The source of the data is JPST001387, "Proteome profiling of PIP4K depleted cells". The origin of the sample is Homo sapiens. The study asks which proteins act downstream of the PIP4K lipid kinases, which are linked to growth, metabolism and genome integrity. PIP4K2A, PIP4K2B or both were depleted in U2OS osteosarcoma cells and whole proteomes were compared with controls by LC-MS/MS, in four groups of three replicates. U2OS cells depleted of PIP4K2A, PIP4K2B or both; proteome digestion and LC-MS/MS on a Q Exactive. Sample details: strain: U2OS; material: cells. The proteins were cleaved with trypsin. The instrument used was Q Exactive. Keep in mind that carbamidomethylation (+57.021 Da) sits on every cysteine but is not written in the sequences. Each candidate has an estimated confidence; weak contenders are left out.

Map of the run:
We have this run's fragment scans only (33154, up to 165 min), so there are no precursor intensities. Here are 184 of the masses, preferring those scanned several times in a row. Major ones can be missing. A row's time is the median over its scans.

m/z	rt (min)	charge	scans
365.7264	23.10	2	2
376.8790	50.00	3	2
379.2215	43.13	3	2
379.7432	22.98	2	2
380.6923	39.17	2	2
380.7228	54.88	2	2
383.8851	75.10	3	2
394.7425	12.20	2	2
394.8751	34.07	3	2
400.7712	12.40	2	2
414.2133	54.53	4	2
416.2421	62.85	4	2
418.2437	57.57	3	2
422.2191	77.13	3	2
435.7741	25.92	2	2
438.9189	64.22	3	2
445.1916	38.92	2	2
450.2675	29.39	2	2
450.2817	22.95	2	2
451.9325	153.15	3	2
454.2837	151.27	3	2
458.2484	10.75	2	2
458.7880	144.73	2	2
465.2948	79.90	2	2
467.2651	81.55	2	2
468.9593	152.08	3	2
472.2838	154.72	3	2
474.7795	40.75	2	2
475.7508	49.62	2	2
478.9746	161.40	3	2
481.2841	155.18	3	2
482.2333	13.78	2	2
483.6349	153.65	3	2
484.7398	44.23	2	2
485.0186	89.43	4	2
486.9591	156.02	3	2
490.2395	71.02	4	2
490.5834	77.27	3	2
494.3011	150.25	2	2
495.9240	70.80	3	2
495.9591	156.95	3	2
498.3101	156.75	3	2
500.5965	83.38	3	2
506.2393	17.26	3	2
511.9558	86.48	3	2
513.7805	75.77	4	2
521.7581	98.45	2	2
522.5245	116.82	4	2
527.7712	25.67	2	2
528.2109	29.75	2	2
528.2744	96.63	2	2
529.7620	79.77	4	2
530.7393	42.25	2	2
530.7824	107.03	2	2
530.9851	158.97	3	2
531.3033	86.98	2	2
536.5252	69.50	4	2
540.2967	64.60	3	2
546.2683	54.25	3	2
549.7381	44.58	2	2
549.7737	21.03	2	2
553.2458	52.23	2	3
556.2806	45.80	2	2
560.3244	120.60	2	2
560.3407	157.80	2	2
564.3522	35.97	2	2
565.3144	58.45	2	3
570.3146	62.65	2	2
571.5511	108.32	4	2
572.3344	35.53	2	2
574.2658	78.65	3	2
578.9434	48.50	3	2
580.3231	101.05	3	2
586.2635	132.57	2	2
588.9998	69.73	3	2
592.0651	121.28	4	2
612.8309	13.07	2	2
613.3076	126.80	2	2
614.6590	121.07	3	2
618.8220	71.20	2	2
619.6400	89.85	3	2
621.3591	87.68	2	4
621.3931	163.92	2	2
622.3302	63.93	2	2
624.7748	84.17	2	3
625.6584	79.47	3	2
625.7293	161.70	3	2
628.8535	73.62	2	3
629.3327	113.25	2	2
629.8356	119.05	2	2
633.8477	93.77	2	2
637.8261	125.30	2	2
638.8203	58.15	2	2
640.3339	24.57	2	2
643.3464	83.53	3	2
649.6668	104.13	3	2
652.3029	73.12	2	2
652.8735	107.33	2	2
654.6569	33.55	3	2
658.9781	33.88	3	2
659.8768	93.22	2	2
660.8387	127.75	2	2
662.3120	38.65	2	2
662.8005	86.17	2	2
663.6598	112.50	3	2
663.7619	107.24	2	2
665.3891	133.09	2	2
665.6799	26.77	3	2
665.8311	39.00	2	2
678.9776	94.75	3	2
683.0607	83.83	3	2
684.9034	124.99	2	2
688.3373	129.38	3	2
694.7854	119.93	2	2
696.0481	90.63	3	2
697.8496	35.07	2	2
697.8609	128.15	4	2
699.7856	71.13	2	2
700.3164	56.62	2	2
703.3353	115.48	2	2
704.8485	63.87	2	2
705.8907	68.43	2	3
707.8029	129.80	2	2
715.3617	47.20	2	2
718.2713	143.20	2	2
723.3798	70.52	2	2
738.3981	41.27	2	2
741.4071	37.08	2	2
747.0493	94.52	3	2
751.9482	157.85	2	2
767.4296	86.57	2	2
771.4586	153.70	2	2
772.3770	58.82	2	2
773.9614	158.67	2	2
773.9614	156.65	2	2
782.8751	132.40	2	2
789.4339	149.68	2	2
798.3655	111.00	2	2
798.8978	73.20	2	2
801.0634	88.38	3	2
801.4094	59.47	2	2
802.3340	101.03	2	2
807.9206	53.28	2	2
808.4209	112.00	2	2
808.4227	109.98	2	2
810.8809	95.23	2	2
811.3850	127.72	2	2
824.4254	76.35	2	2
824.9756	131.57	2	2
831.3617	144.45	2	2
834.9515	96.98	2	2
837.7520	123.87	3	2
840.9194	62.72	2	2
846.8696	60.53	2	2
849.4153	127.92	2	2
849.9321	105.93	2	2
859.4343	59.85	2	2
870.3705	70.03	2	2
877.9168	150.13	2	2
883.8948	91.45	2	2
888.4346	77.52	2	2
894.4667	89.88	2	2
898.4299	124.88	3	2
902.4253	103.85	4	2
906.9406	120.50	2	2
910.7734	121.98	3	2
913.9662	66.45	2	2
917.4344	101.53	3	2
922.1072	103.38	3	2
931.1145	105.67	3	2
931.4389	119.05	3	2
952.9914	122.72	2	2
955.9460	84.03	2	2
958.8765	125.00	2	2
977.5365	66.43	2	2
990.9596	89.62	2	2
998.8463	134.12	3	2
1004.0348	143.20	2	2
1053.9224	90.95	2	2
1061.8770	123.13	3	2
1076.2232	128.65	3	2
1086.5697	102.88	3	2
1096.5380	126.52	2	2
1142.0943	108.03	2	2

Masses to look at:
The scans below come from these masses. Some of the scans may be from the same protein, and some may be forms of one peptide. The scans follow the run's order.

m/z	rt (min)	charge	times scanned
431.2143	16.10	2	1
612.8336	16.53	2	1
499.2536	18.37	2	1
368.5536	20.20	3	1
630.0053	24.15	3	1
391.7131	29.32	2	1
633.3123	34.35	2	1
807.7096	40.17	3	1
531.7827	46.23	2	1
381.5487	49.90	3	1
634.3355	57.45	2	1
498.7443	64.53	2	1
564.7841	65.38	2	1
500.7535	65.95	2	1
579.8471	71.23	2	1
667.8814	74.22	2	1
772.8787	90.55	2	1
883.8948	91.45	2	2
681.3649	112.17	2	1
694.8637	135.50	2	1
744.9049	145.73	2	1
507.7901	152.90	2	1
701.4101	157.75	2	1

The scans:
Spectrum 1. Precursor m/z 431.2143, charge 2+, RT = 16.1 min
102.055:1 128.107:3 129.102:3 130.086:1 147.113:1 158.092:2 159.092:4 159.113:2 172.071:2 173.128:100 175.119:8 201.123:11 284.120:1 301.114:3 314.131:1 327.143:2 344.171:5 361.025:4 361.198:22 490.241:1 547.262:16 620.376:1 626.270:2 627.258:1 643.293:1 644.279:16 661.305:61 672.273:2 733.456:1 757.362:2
Assigned peaks: E immonium (102.055) | y1-NH3 (158.092) | W immonium (159.092) | int. NG (172.071) | a2 (173.128) | y1 (175.119) | b2 (201.123) | int. NGE (301.114) | y2-NH3 (344.171) | y2 (361.198) | y3 (490.241) | y4 (547.262) | y5-H2O (643.293) | y5-NH3 (644.279) | y5 (661.305) | y6-NH3 (757.362)
Peptide call: SLNGEWR (99%)

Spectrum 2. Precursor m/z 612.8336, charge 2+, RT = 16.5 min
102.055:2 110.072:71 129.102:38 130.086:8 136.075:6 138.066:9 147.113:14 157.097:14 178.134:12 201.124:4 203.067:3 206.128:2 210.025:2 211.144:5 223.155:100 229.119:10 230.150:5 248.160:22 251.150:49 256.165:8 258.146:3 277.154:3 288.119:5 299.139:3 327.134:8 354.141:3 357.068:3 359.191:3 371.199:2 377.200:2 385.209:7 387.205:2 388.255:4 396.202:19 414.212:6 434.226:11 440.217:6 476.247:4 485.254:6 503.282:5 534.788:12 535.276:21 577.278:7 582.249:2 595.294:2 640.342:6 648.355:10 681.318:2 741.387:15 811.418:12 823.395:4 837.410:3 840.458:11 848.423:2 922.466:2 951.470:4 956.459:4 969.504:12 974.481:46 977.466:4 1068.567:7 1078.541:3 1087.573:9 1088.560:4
Assigned peaks: E immonium (102.055) | H immonium (110.072) | a2 (129.102) | y1-NH3 (130.086) | y1 (147.113) | b2 (157.097) | b3 (256.165) | y2-NH3 (258.146) | int. THD (354.141) | y6++ (371.199) | b4 (385.209) | y3 (388.255) | y8-H2O++ (476.247) | y8++ (485.254) | y4 (503.282) | y9++ (534.788) | y5 (640.342) | y6 (741.387) | b8 (837.410) | y7 (840.458) | y8 (969.504) | y9 (1068.567)
Peptide call: GVVEVTHDLQK (99%)

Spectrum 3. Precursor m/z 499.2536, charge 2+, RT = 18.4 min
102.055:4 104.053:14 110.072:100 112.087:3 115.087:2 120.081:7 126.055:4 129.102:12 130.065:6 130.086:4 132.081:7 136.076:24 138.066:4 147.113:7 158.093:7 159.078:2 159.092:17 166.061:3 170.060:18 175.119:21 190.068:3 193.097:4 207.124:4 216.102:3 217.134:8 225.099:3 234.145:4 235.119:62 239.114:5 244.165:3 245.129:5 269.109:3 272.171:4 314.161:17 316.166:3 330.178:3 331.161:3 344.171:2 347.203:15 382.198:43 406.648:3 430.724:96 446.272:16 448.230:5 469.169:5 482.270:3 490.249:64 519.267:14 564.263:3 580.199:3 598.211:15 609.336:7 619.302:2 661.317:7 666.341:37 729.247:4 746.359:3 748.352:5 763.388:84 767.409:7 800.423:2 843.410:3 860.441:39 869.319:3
Assigned peaks: H immonium (110.072) | R-NH3 immonium (112.087) | F immonium (120.081) | y1-NH3 (158.093) | int. AS (159.078) | W immonium (159.092) | y1 (175.119) | a2 (207.124) | int. PF-CO (217.134) | b2 (235.119) | int. PF (245.129) | b3-H2O (314.161) | int. PFA (316.166) | y2-NH3 (344.171) | y6++ (382.198) | y7++ (430.724) | y3 (448.230) | precursor-H2O++ (490.249) | y4 (519.267) | b6-H2O (619.302) | y5 (666.341) | y6-NH3 (746.359) | y6 (763.388) | y7-NH3 (843.410) | y7 (860.441)
Peptide call: HPPFASWR (99%)

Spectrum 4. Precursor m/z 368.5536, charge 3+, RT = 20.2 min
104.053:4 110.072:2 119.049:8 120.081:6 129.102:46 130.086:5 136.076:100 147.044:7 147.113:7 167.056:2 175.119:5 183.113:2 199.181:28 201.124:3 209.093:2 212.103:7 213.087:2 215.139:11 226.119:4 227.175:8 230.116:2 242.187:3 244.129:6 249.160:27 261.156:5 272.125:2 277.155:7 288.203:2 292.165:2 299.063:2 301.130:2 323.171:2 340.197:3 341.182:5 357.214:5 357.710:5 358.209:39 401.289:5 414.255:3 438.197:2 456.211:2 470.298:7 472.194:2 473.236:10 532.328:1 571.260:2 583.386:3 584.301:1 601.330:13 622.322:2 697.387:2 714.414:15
Assigned peaks: y1-H2O (129.102) | y1-NH3 (130.086) | Y immonium (136.076) | y1 (147.113) | int. LI-CO (199.181) | int. PN (212.103) | int. DP (213.087) | int. LI (227.175) | int. LK (242.187) | y2-NH3 (244.129) | a2 (249.160) | y2 (261.156) | b2 (277.155) | y5-H2O++ (292.165) | y3-H2O (340.197) | y3-NH3 (341.182) | int. LKD (357.214) | y6++ (357.710) | y3 (358.209) | y7++ (414.255) | y4-NH3 (456.211) | int. ILKD (470.298) | y4 (473.236) | y5-NH3 (584.301) | y5 (601.330) | y6-NH3 (697.387) | y6 (714.414)
Peptide call: YLILKDPNK (99%)

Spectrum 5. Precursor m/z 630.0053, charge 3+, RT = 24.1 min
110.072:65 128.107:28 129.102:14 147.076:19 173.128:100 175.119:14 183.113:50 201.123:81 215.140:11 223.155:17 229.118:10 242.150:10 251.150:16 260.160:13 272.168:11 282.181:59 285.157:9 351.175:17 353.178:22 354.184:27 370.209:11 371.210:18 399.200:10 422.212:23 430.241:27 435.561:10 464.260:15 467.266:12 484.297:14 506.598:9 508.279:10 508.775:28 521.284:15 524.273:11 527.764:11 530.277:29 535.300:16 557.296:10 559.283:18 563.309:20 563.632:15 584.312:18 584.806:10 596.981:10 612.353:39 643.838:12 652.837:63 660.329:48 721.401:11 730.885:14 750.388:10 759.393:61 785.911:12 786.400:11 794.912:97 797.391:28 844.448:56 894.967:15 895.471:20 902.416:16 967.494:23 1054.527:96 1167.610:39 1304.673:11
Assigned peaks: H immonium (110.072) | a2 (173.128) | y1 (175.119) | b2-H2O (183.113) | b2 (201.123) | int. HI-CO (223.155) | int. HI (251.150) | y2 (272.168) | b3-H2O (282.181) | int. VAGG (285.157) | int. GGVH (351.175) | y7++ (399.200) | y4 (430.241) | b6-H2O (467.266) | y10++ (527.764) | y16+++ (530.277) | y5 (559.283) | y11++ (584.312) | y18+++ (596.981) | y12-H2O++ (643.838) | y12++ (652.837) | y6 (660.329) | b8 (721.401) | y14++ (730.885) | y15-H2O++ (750.388) | y15++ (759.393) | y16-H2O++ (785.911) | y16-NH3++ (786.400) | y16++ (794.912) | y7 (797.391) | y17++ (844.448) | y18++ (894.967) | y18++ iso1 (895.471) | y9 (967.494) | y10 (1054.527) | y11 (1167.610) | y12 (1304.673)
Peptide call: VTVAGGVHISGLHTESAPR (99%)

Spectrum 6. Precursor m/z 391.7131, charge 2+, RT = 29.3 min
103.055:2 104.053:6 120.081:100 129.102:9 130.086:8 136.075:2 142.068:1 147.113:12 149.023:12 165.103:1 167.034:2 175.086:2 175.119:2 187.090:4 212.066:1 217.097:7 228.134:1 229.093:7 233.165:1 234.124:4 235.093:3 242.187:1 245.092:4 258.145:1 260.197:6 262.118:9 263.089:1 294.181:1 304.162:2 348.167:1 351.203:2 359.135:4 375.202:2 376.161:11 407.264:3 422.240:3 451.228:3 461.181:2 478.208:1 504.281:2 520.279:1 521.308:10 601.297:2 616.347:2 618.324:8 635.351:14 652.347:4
Assigned peaks: F immonium (120.081) | y1-H2O (129.102) | y1-NH3 (130.086) | y1 (147.113) | int. VGA (228.134) | a2 (234.124) | b2 (262.118) | y2 (294.181) | int. FVGA (375.202) | y4 (422.240) | y5-NH3 (504.281) | y5 (521.308)
Peptide call: [Carbamyl]-AFVGAFK (85%)

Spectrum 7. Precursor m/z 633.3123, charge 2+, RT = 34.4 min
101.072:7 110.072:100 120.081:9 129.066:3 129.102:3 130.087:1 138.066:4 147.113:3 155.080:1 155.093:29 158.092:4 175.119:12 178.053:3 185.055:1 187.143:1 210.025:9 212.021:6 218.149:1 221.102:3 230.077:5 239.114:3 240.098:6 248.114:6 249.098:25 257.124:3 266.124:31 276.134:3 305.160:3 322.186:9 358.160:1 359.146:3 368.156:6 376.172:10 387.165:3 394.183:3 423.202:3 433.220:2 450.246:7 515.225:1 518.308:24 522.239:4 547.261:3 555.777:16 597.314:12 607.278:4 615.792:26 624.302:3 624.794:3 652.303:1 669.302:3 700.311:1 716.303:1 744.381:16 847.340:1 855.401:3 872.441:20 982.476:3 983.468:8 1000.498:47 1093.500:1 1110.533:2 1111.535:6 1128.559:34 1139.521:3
Assigned peaks: Q immonium (101.072) | H immonium (110.072) | F immonium (120.081) | y1-NH3 (158.092) | y1 (175.119) | b2-H2O (248.114) | b2-NH3 (249.098) | int. QQ (257.124) | b2 (266.124) | int. QF (276.134) | y2-NH3 (305.160) | y2 (322.186) | b3-H2O (376.172) | b3 (394.183) | int. QFF (423.202) | y3-NH3 (433.220) | y3 (450.246) | b4 (522.239) | y4 (597.314) | precursor-H2O++ (624.302) | precursor-NH3++ (624.794) | y5 (744.381) | y6 (872.441) | y7-NH3 (983.468) | y7 (1000.498) | y8-NH3 (1111.535) | y8 (1128.559)
Peptide call: HQQQFFQFR (99%)

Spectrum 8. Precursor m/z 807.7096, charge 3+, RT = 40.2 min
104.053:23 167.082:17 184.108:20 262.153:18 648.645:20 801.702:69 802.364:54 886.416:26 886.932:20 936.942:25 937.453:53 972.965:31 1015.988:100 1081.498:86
Assigned peaks: M immonium (104.053) | y2 (262.153) | precursor-H2O+++ (801.702) | y15++ (886.416) | y16++ (936.942) | y18++ (1015.988) | y19++ (1081.498)
Peptide call: QMMSATAQNREPESVEQLESR (90%)

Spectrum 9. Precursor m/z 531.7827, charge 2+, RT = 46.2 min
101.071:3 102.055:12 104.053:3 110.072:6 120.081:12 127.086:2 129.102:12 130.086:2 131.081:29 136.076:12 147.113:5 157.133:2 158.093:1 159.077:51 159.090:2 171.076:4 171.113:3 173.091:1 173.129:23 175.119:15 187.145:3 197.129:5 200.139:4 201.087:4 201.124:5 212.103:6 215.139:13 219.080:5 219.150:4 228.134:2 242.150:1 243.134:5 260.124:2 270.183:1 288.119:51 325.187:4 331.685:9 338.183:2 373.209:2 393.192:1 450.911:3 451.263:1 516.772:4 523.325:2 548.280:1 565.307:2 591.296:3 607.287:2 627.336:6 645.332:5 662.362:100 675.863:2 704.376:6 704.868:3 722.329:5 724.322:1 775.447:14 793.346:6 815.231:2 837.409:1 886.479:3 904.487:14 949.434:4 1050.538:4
Assigned peaks: E immonium (102.055) | a2 (131.081) | Y immonium (136.076) | y1-NH3 (158.093) | b2 (159.077) | int. AE-CO (173.091) | y1 (175.119) | int. NL-CO (200.139) | int. AE (201.087) | int. PN (212.103) | int. EI-CO (215.139) | int. NL (228.134) | int. EI (243.134) | a3 (260.124) | b3 (288.119) | int. IPN (325.187) | y5++ (331.685) | y2 (338.183) | y3 (451.263) | y4-NH3 (548.280) | y4 (565.307) | y5-NH3 (645.332) | y5 (662.362) | y6 (775.447) | y7-H2O (886.479) | y7 (904.487)
Peptide call: SAEIPNLYR (99%)

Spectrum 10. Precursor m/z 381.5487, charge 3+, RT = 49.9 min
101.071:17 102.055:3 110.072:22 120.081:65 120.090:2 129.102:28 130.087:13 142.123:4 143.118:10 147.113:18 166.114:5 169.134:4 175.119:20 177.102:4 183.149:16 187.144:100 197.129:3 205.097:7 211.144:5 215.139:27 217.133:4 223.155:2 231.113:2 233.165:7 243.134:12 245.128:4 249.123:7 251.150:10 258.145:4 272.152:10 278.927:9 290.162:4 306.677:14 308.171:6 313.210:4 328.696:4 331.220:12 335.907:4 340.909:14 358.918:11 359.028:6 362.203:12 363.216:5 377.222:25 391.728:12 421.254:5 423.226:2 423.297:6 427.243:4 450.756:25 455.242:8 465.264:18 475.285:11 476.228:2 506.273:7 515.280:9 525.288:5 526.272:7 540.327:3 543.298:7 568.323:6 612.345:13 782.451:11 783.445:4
Assigned peaks: E immonium (102.055) | F immonium (120.081) | y2++ (166.114) | y1 (175.119) | a2 (215.139) | b2 (243.134) | y4++ (272.152) | y2-H2O (313.210) | y5++ (328.696) | y2 (331.220) | a3 (362.203) | y6++ (377.222) | int. PLPD (423.226) | y7++ (450.756) | y8-H2O++ (506.273) | y8++ (515.280) | y4-H2O (525.288) | y4-NH3 (526.272) | y4 (543.298)
Peptide call: IEFPLPDRR (99%)

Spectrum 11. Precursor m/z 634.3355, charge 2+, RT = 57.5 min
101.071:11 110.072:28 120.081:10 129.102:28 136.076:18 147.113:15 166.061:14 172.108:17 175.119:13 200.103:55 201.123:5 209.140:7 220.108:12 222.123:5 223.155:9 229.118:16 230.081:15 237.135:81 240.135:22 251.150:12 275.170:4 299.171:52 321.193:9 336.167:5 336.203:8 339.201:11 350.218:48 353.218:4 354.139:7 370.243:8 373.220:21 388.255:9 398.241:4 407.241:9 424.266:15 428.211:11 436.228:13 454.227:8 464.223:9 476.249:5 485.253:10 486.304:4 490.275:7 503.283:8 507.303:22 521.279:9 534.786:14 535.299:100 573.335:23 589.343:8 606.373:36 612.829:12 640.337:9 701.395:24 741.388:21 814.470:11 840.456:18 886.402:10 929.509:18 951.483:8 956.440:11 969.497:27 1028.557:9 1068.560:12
Relative to scan 2, this peptide measures about 43.00 Da heavier. Shared peaks include that scan's y4, y5, y6, y7, y8, y8++, y9 and y9++. Moved by the same mass: that scan's b2 to 200.103, b3 to 299.171, b4 to 428.211.
Assigned peaks: Q immonium (101.071) | H immonium (110.072) | y1-H2O (129.102) | y1 (147.113) | a2 (172.108) | b2 (200.103) | y2 (275.170) | b3 (299.171) | int. THD (354.139) | y3-H2O (370.243) | y3 (388.255) | b4 (428.211) | y8-H2O++ (476.249) | y8++ (485.253) | y4 (503.283) | y9++ (534.786) | y5 (640.337) | y6 (741.388) | y7 (840.456) | y8-H2O (951.483) | y8 (969.497) | y9 (1068.560)
Peptide call: [Carbamyl]-GVVEVTHDLQK (80%)

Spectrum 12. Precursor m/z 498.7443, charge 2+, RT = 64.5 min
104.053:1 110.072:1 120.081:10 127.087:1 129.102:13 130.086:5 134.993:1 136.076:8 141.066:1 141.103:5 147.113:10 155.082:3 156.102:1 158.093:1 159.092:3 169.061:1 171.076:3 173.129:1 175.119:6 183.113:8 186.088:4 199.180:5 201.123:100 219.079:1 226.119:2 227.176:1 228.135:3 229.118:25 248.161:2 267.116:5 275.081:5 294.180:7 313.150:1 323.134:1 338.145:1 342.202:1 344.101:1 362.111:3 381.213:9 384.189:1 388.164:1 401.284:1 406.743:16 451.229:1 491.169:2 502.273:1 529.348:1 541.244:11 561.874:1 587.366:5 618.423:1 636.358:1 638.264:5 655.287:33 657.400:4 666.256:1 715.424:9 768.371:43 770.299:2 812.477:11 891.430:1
Assigned peaks: F immonium (120.081) | y1-H2O (129.102) | y1-NH3 (130.086) | y1 (147.113) | int. LL-CO (199.180) | a2 (201.123) | int. LL (227.176) | int. LN (228.135) | b2 (229.118) | int. NC (275.081) | y2 (294.180) | b3 (342.202) | int. NCS-H2O (344.101) | int. NCS (362.111) | y3 (381.213) | int. LNC (388.164) | y4 (541.244) | y5-NH3 (638.264) | y5 (655.287) | y6 (768.371)
Peptide call: DLLNCSFK (99%)
Probable second peptide in the scan: ANPGAWILR/2 at m/z 499.28, with y1 (175.119) | b2 (186.088) | y3 (401.284) | y4 (587.366) | y6 (715.424) | y7 (812.477)

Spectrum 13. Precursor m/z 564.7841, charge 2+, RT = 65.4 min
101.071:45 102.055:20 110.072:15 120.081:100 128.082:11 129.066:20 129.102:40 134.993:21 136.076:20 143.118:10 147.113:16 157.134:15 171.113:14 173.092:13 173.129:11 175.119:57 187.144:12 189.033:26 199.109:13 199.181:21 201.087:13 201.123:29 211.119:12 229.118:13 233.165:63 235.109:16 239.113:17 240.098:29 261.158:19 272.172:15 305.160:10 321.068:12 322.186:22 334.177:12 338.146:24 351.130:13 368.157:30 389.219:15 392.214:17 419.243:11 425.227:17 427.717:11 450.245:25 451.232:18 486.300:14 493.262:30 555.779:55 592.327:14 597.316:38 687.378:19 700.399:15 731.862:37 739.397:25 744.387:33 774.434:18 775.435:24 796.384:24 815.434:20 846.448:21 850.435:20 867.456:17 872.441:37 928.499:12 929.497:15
Compared with scan 7, the neutral mass is about 137.06 Da lighter. The peaks in common include scan 7's y1, y2, y3, y4, y5 and y6.
Assigned peaks: a1 (101.071) | F immonium (120.081) | y1 (175.119) | b2-H2O (239.113) | b2-NH3 (240.098) | y2-NH3 (305.160) | y2 (322.186) | b3-NH3 (368.157) | y3 (450.245) | precursor-H2O++ (555.779) | y4 (597.316) | y5 (744.387) | y6 (872.441)
Peptide call: QQQFFQFR (99%)

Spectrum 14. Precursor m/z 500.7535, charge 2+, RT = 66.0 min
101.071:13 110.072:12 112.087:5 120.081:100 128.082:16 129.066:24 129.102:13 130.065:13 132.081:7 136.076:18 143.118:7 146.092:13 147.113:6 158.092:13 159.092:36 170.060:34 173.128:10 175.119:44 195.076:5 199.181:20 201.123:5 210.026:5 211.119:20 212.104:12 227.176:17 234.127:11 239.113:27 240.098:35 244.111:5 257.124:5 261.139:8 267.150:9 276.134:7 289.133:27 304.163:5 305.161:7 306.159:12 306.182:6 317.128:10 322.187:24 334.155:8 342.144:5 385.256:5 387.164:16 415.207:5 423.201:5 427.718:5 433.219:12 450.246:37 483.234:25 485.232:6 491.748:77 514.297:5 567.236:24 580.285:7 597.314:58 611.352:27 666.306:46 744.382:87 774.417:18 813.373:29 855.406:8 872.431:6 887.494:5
Relative to scan 13, this peptide measures about 128.06 Da lighter. Recurring here: that scan's y1, y2, y3, y4 and y5.
Assigned peaks: a1 (101.071) | R-NH3 immonium (112.087) | F immonium (120.081) | y1-NH3 (158.092) | y1 (175.119) | b2-H2O (239.113) | b2-NH3 (240.098) | b2 (257.124) | int. QF (276.134) | y2-NH3 (305.161) | y2 (322.187) | b3-NH3 (387.164) | int. QFF (423.201) | y3-NH3 (433.219) | y3 (450.246) | precursor-H2O++ (491.748) | y4-NH3 (580.285) | y4 (597.314) | y5 (744.382) | y6-NH3 (855.406)
Peptide call: QQFFQFR (99%)

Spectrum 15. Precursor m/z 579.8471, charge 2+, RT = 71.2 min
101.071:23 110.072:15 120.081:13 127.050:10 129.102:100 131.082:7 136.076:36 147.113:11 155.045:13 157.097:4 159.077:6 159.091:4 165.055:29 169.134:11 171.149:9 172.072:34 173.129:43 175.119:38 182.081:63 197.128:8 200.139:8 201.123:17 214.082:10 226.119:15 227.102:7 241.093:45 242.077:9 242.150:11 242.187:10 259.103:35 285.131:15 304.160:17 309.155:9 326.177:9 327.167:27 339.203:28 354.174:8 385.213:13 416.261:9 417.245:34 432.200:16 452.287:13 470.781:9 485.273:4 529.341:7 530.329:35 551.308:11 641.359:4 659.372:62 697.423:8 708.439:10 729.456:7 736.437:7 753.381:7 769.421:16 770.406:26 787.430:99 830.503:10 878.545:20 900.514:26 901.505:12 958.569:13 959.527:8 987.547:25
Assigned peaks: Q immonium (101.071) | a2 (173.129) | y1 (175.119) | b2 (201.123) | y4 (416.261) | y9-H2O++ (470.781) | y5 (529.341) | y7 (729.456) | y8 (830.503) | y9 (958.569)
Peptide call: TVQTSLLGLAR (90%)

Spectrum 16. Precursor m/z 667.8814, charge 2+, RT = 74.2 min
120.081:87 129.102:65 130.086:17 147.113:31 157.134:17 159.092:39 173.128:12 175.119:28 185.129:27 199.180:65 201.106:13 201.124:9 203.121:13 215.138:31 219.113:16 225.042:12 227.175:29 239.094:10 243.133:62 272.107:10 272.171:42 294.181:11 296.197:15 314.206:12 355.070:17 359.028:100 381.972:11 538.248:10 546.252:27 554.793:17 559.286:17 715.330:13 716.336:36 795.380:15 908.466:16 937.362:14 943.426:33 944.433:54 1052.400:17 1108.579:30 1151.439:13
Assigned peaks: F immonium (120.081) | y1-H2O (129.102) | y1-NH3 (130.086) | y1 (147.113) | a2 (199.180) | b2 (227.175) | y2 (294.181) | b3-H2O (296.197) | b3 (314.206) | y4 (538.248) | y9++ (554.793) | y6 (795.380) | y7 (908.466) | y9 (1108.579)
Peptide call: LLSLLEKDEFK (99%)

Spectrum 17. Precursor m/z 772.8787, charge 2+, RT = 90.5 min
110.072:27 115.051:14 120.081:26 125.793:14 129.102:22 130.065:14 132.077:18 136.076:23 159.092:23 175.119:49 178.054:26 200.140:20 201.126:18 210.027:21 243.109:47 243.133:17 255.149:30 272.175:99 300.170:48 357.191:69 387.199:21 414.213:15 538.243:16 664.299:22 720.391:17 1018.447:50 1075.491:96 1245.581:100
Assigned peaks: Y immonium (136.076) | W immonium (159.092) | y1 (175.119) | a2 (272.175) | b2 (300.170) | b3 (357.191) | y3 (387.199) | y9++ (538.243) | y5 (664.299) | y8 (1018.447) | y9 (1075.491) | y11 (1245.581)
Peptide call: WLGLGPQENYPDR (99%)

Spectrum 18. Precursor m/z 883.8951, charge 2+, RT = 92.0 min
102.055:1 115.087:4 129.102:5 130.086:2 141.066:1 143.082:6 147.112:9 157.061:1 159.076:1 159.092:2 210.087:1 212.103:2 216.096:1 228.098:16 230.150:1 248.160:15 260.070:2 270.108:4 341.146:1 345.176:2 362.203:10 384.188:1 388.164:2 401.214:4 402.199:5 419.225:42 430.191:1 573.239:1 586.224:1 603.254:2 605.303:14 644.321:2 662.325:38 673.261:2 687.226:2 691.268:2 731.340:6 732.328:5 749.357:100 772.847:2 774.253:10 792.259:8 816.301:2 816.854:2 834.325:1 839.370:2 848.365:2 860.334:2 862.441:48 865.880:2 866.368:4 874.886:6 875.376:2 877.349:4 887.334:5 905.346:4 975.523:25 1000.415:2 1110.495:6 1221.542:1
Assigned peaks: no assignments
Peptide call: unknown

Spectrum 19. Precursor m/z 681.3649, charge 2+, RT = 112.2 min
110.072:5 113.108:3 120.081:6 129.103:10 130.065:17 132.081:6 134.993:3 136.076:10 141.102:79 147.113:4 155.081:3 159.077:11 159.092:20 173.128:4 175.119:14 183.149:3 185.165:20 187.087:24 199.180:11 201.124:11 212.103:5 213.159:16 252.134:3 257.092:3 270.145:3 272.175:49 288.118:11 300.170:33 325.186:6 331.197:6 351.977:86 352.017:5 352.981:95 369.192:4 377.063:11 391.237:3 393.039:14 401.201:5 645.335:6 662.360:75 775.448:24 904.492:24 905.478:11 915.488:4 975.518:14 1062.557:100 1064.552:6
Compared with scan 9, this peptide measures about 299.16 Da heavier. Shared peaks include scan 9's y1, y5, y6 and y7.
Assigned peaks: Y immonium (136.076) | int. SA (159.077) | W immonium (159.092) | y1 (175.119) | int. PN (212.103) | a2 (272.175) | int. SAE (288.118) | b2 (300.170) | int. IPN (325.186) | b3-H2O (369.192) | int. SAEI (401.201) | y5-NH3 (645.335) | y5 (662.360) | y6 (775.448) | y7 (904.492) | y8 (975.518) | y9 (1062.557)
Peptide call: LWSAEIPNLYR (99%)

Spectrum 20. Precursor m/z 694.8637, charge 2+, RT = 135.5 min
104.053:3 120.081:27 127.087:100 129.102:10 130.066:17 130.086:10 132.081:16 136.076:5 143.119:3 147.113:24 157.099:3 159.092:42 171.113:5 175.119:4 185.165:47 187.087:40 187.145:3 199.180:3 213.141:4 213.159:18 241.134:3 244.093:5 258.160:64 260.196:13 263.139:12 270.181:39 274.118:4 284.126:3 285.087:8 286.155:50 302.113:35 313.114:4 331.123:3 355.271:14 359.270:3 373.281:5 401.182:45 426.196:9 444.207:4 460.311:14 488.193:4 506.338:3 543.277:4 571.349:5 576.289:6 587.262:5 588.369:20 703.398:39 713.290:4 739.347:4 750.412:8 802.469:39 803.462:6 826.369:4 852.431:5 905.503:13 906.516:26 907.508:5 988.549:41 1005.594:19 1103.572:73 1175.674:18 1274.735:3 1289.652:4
Assigned peaks: y1-H2O (129.102) | y1-NH3 (130.086) | y1 (147.113) | W immonium (159.092) | int. DQ (244.093) | a2 (258.160) | y2 (260.196) | int. WD-CO (274.118) | b2 (286.155) | int. WD (302.113) | int. DQS-H2O (313.114) | int. DQS (331.123) | y3-H2O (355.271) | y3 (373.281) | b3 (401.182) | int. DQSL (444.207) | y4 (460.311) | int. WDW (488.193) | y5-NH3 (571.349) | b4 (587.262) | y5 (588.369) | y6 (703.398) | y7 (802.469) | y8 (988.549) | y9 (1103.572) | y10 (1289.652)
Peptide call: VWDWVDQSLIK (99%)

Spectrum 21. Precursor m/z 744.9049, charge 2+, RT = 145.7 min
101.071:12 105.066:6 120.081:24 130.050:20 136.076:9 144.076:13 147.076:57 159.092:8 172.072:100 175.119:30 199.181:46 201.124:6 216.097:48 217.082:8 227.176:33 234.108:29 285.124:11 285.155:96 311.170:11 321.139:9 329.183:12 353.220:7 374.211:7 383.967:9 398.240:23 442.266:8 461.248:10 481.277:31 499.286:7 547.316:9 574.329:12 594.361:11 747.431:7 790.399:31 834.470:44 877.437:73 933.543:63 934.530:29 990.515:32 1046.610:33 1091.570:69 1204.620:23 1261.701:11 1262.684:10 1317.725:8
Assigned peaks: Q immonium (101.071) | a1 (144.076) | b1 (172.072) | y1 (175.119) | int. LL-CO (199.181) | int. LS (201.124) | int. SQ (216.097) | int. SE (217.082) | int. LL (227.176) | b2 (285.155) | int. LSQ-H2O (311.170) | int. LSQ (329.183) | y3 (374.211) | b3 (398.240) | y4 (461.248) | b4-H2O (481.277) | b4 (499.286) | y5 (574.329) | b5-H2O (594.361) | y7 (790.399) | y8 (877.437) | y9 (990.515) | y10 (1091.570) | y12 (1317.725)
Peptide call: [Carbamyl]-QLLTLSSELSQAR (90%)

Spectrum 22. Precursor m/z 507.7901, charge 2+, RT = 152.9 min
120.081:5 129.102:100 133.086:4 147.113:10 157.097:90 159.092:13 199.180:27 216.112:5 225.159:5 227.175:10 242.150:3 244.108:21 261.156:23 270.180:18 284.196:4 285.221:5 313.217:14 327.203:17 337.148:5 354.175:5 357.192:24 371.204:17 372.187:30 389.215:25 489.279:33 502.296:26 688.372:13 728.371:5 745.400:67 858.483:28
Assigned peaks: a1 (129.102) | y1 (147.113) | b1 (157.097) | W immonium (159.092) | int. GW-CO (216.112) | int. IQ (242.150) | int. GW (244.108) | y2 (261.156) | b2 (270.180) | b3 (327.203) | int. LGW (357.192) | y3-H2O (371.204) | y3-NH3 (372.187) | y3 (389.215) | y4 (502.296) | y5 (688.372) | y6-NH3 (728.371) | y6 (745.400) | y7 (858.483)
Peptide call: [Carbamyl]-LLGWIQNK (90%)

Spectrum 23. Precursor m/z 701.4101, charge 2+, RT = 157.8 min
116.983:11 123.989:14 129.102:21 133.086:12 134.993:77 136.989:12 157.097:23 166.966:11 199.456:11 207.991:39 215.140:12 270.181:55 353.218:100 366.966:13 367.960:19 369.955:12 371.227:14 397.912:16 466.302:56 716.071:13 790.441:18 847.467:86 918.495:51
Assigned peaks: a1 (129.102) | b1 (157.097) | int. IT (215.140) | b2 (270.181) | b3-H2O (353.218) | b3 (371.227) | b4-H2O (466.302) | y7 (790.441) | y8 (847.467) | y9 (918.495)
Peptide call: [Carbamyl]-IITLAGPTNAIFK (90%)

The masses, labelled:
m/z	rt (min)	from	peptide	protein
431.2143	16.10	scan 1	SLNGEWR	lacZ
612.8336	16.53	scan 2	GVVEVTHDLQK	SERPINH1
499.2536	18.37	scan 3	HPPFASWR	lacZ
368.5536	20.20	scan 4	YLILKDPNK	EIF3D
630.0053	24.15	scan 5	VTVAGGVHISGLHTESAPR	FASN
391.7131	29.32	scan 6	[Carbamyl]-AFVGAFK	NBEAL2
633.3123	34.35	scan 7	HQQQFFQFR	lacZ
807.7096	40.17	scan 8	QMMSATAQNREPESVEQLESR	SNX8
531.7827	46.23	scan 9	SAEIPNLYR	lacZ
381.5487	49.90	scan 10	IEFPLPDRR	PSMC4
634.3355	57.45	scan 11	[Carbamyl]-GVVEVTHDLQK (uncertain)	SERPINH1, if the peptide is right
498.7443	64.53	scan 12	DLLNCSFK	NAMPT
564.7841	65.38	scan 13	QQQFFQFR	lacZ
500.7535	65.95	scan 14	QQFFQFR	lacZ
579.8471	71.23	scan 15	TVQTSLLGLAR	NBEAL2
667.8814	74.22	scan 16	LLSLLEKDEFK	SPR
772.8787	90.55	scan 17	WLGLGPQENYPDR	lacZ
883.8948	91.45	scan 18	not assigned	-
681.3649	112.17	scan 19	LWSAEIPNLYR	lacZ
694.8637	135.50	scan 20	VWDWVDQSLIK	lacZ
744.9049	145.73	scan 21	[Carbamyl]-QLLTLSSELSQAR	EZR
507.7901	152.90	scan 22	[Carbamyl]-LLGWIQNK	FLNA (or a close relative)
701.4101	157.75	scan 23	[Carbamyl]-IITLAGPTNAIFK	PCBP2

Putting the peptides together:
- Scans 1, 3, 7, 9, 13, 14, 17, 19 and 20: 9 peptides of Beta-galactosidase (lacZ, P00722, Escherichia coli). These scans cover residues 31-38, 54-60, 301-311, 568-578, 623-631 and 898-910 of its 1024 residues.
- Scans 6 and 15: 2 peptides of Neurobeachin-like protein 2 (NBEAL2, Q6ZNJ1). These scans cover residues 29-35 and 1088-1098 of its 2754 residues.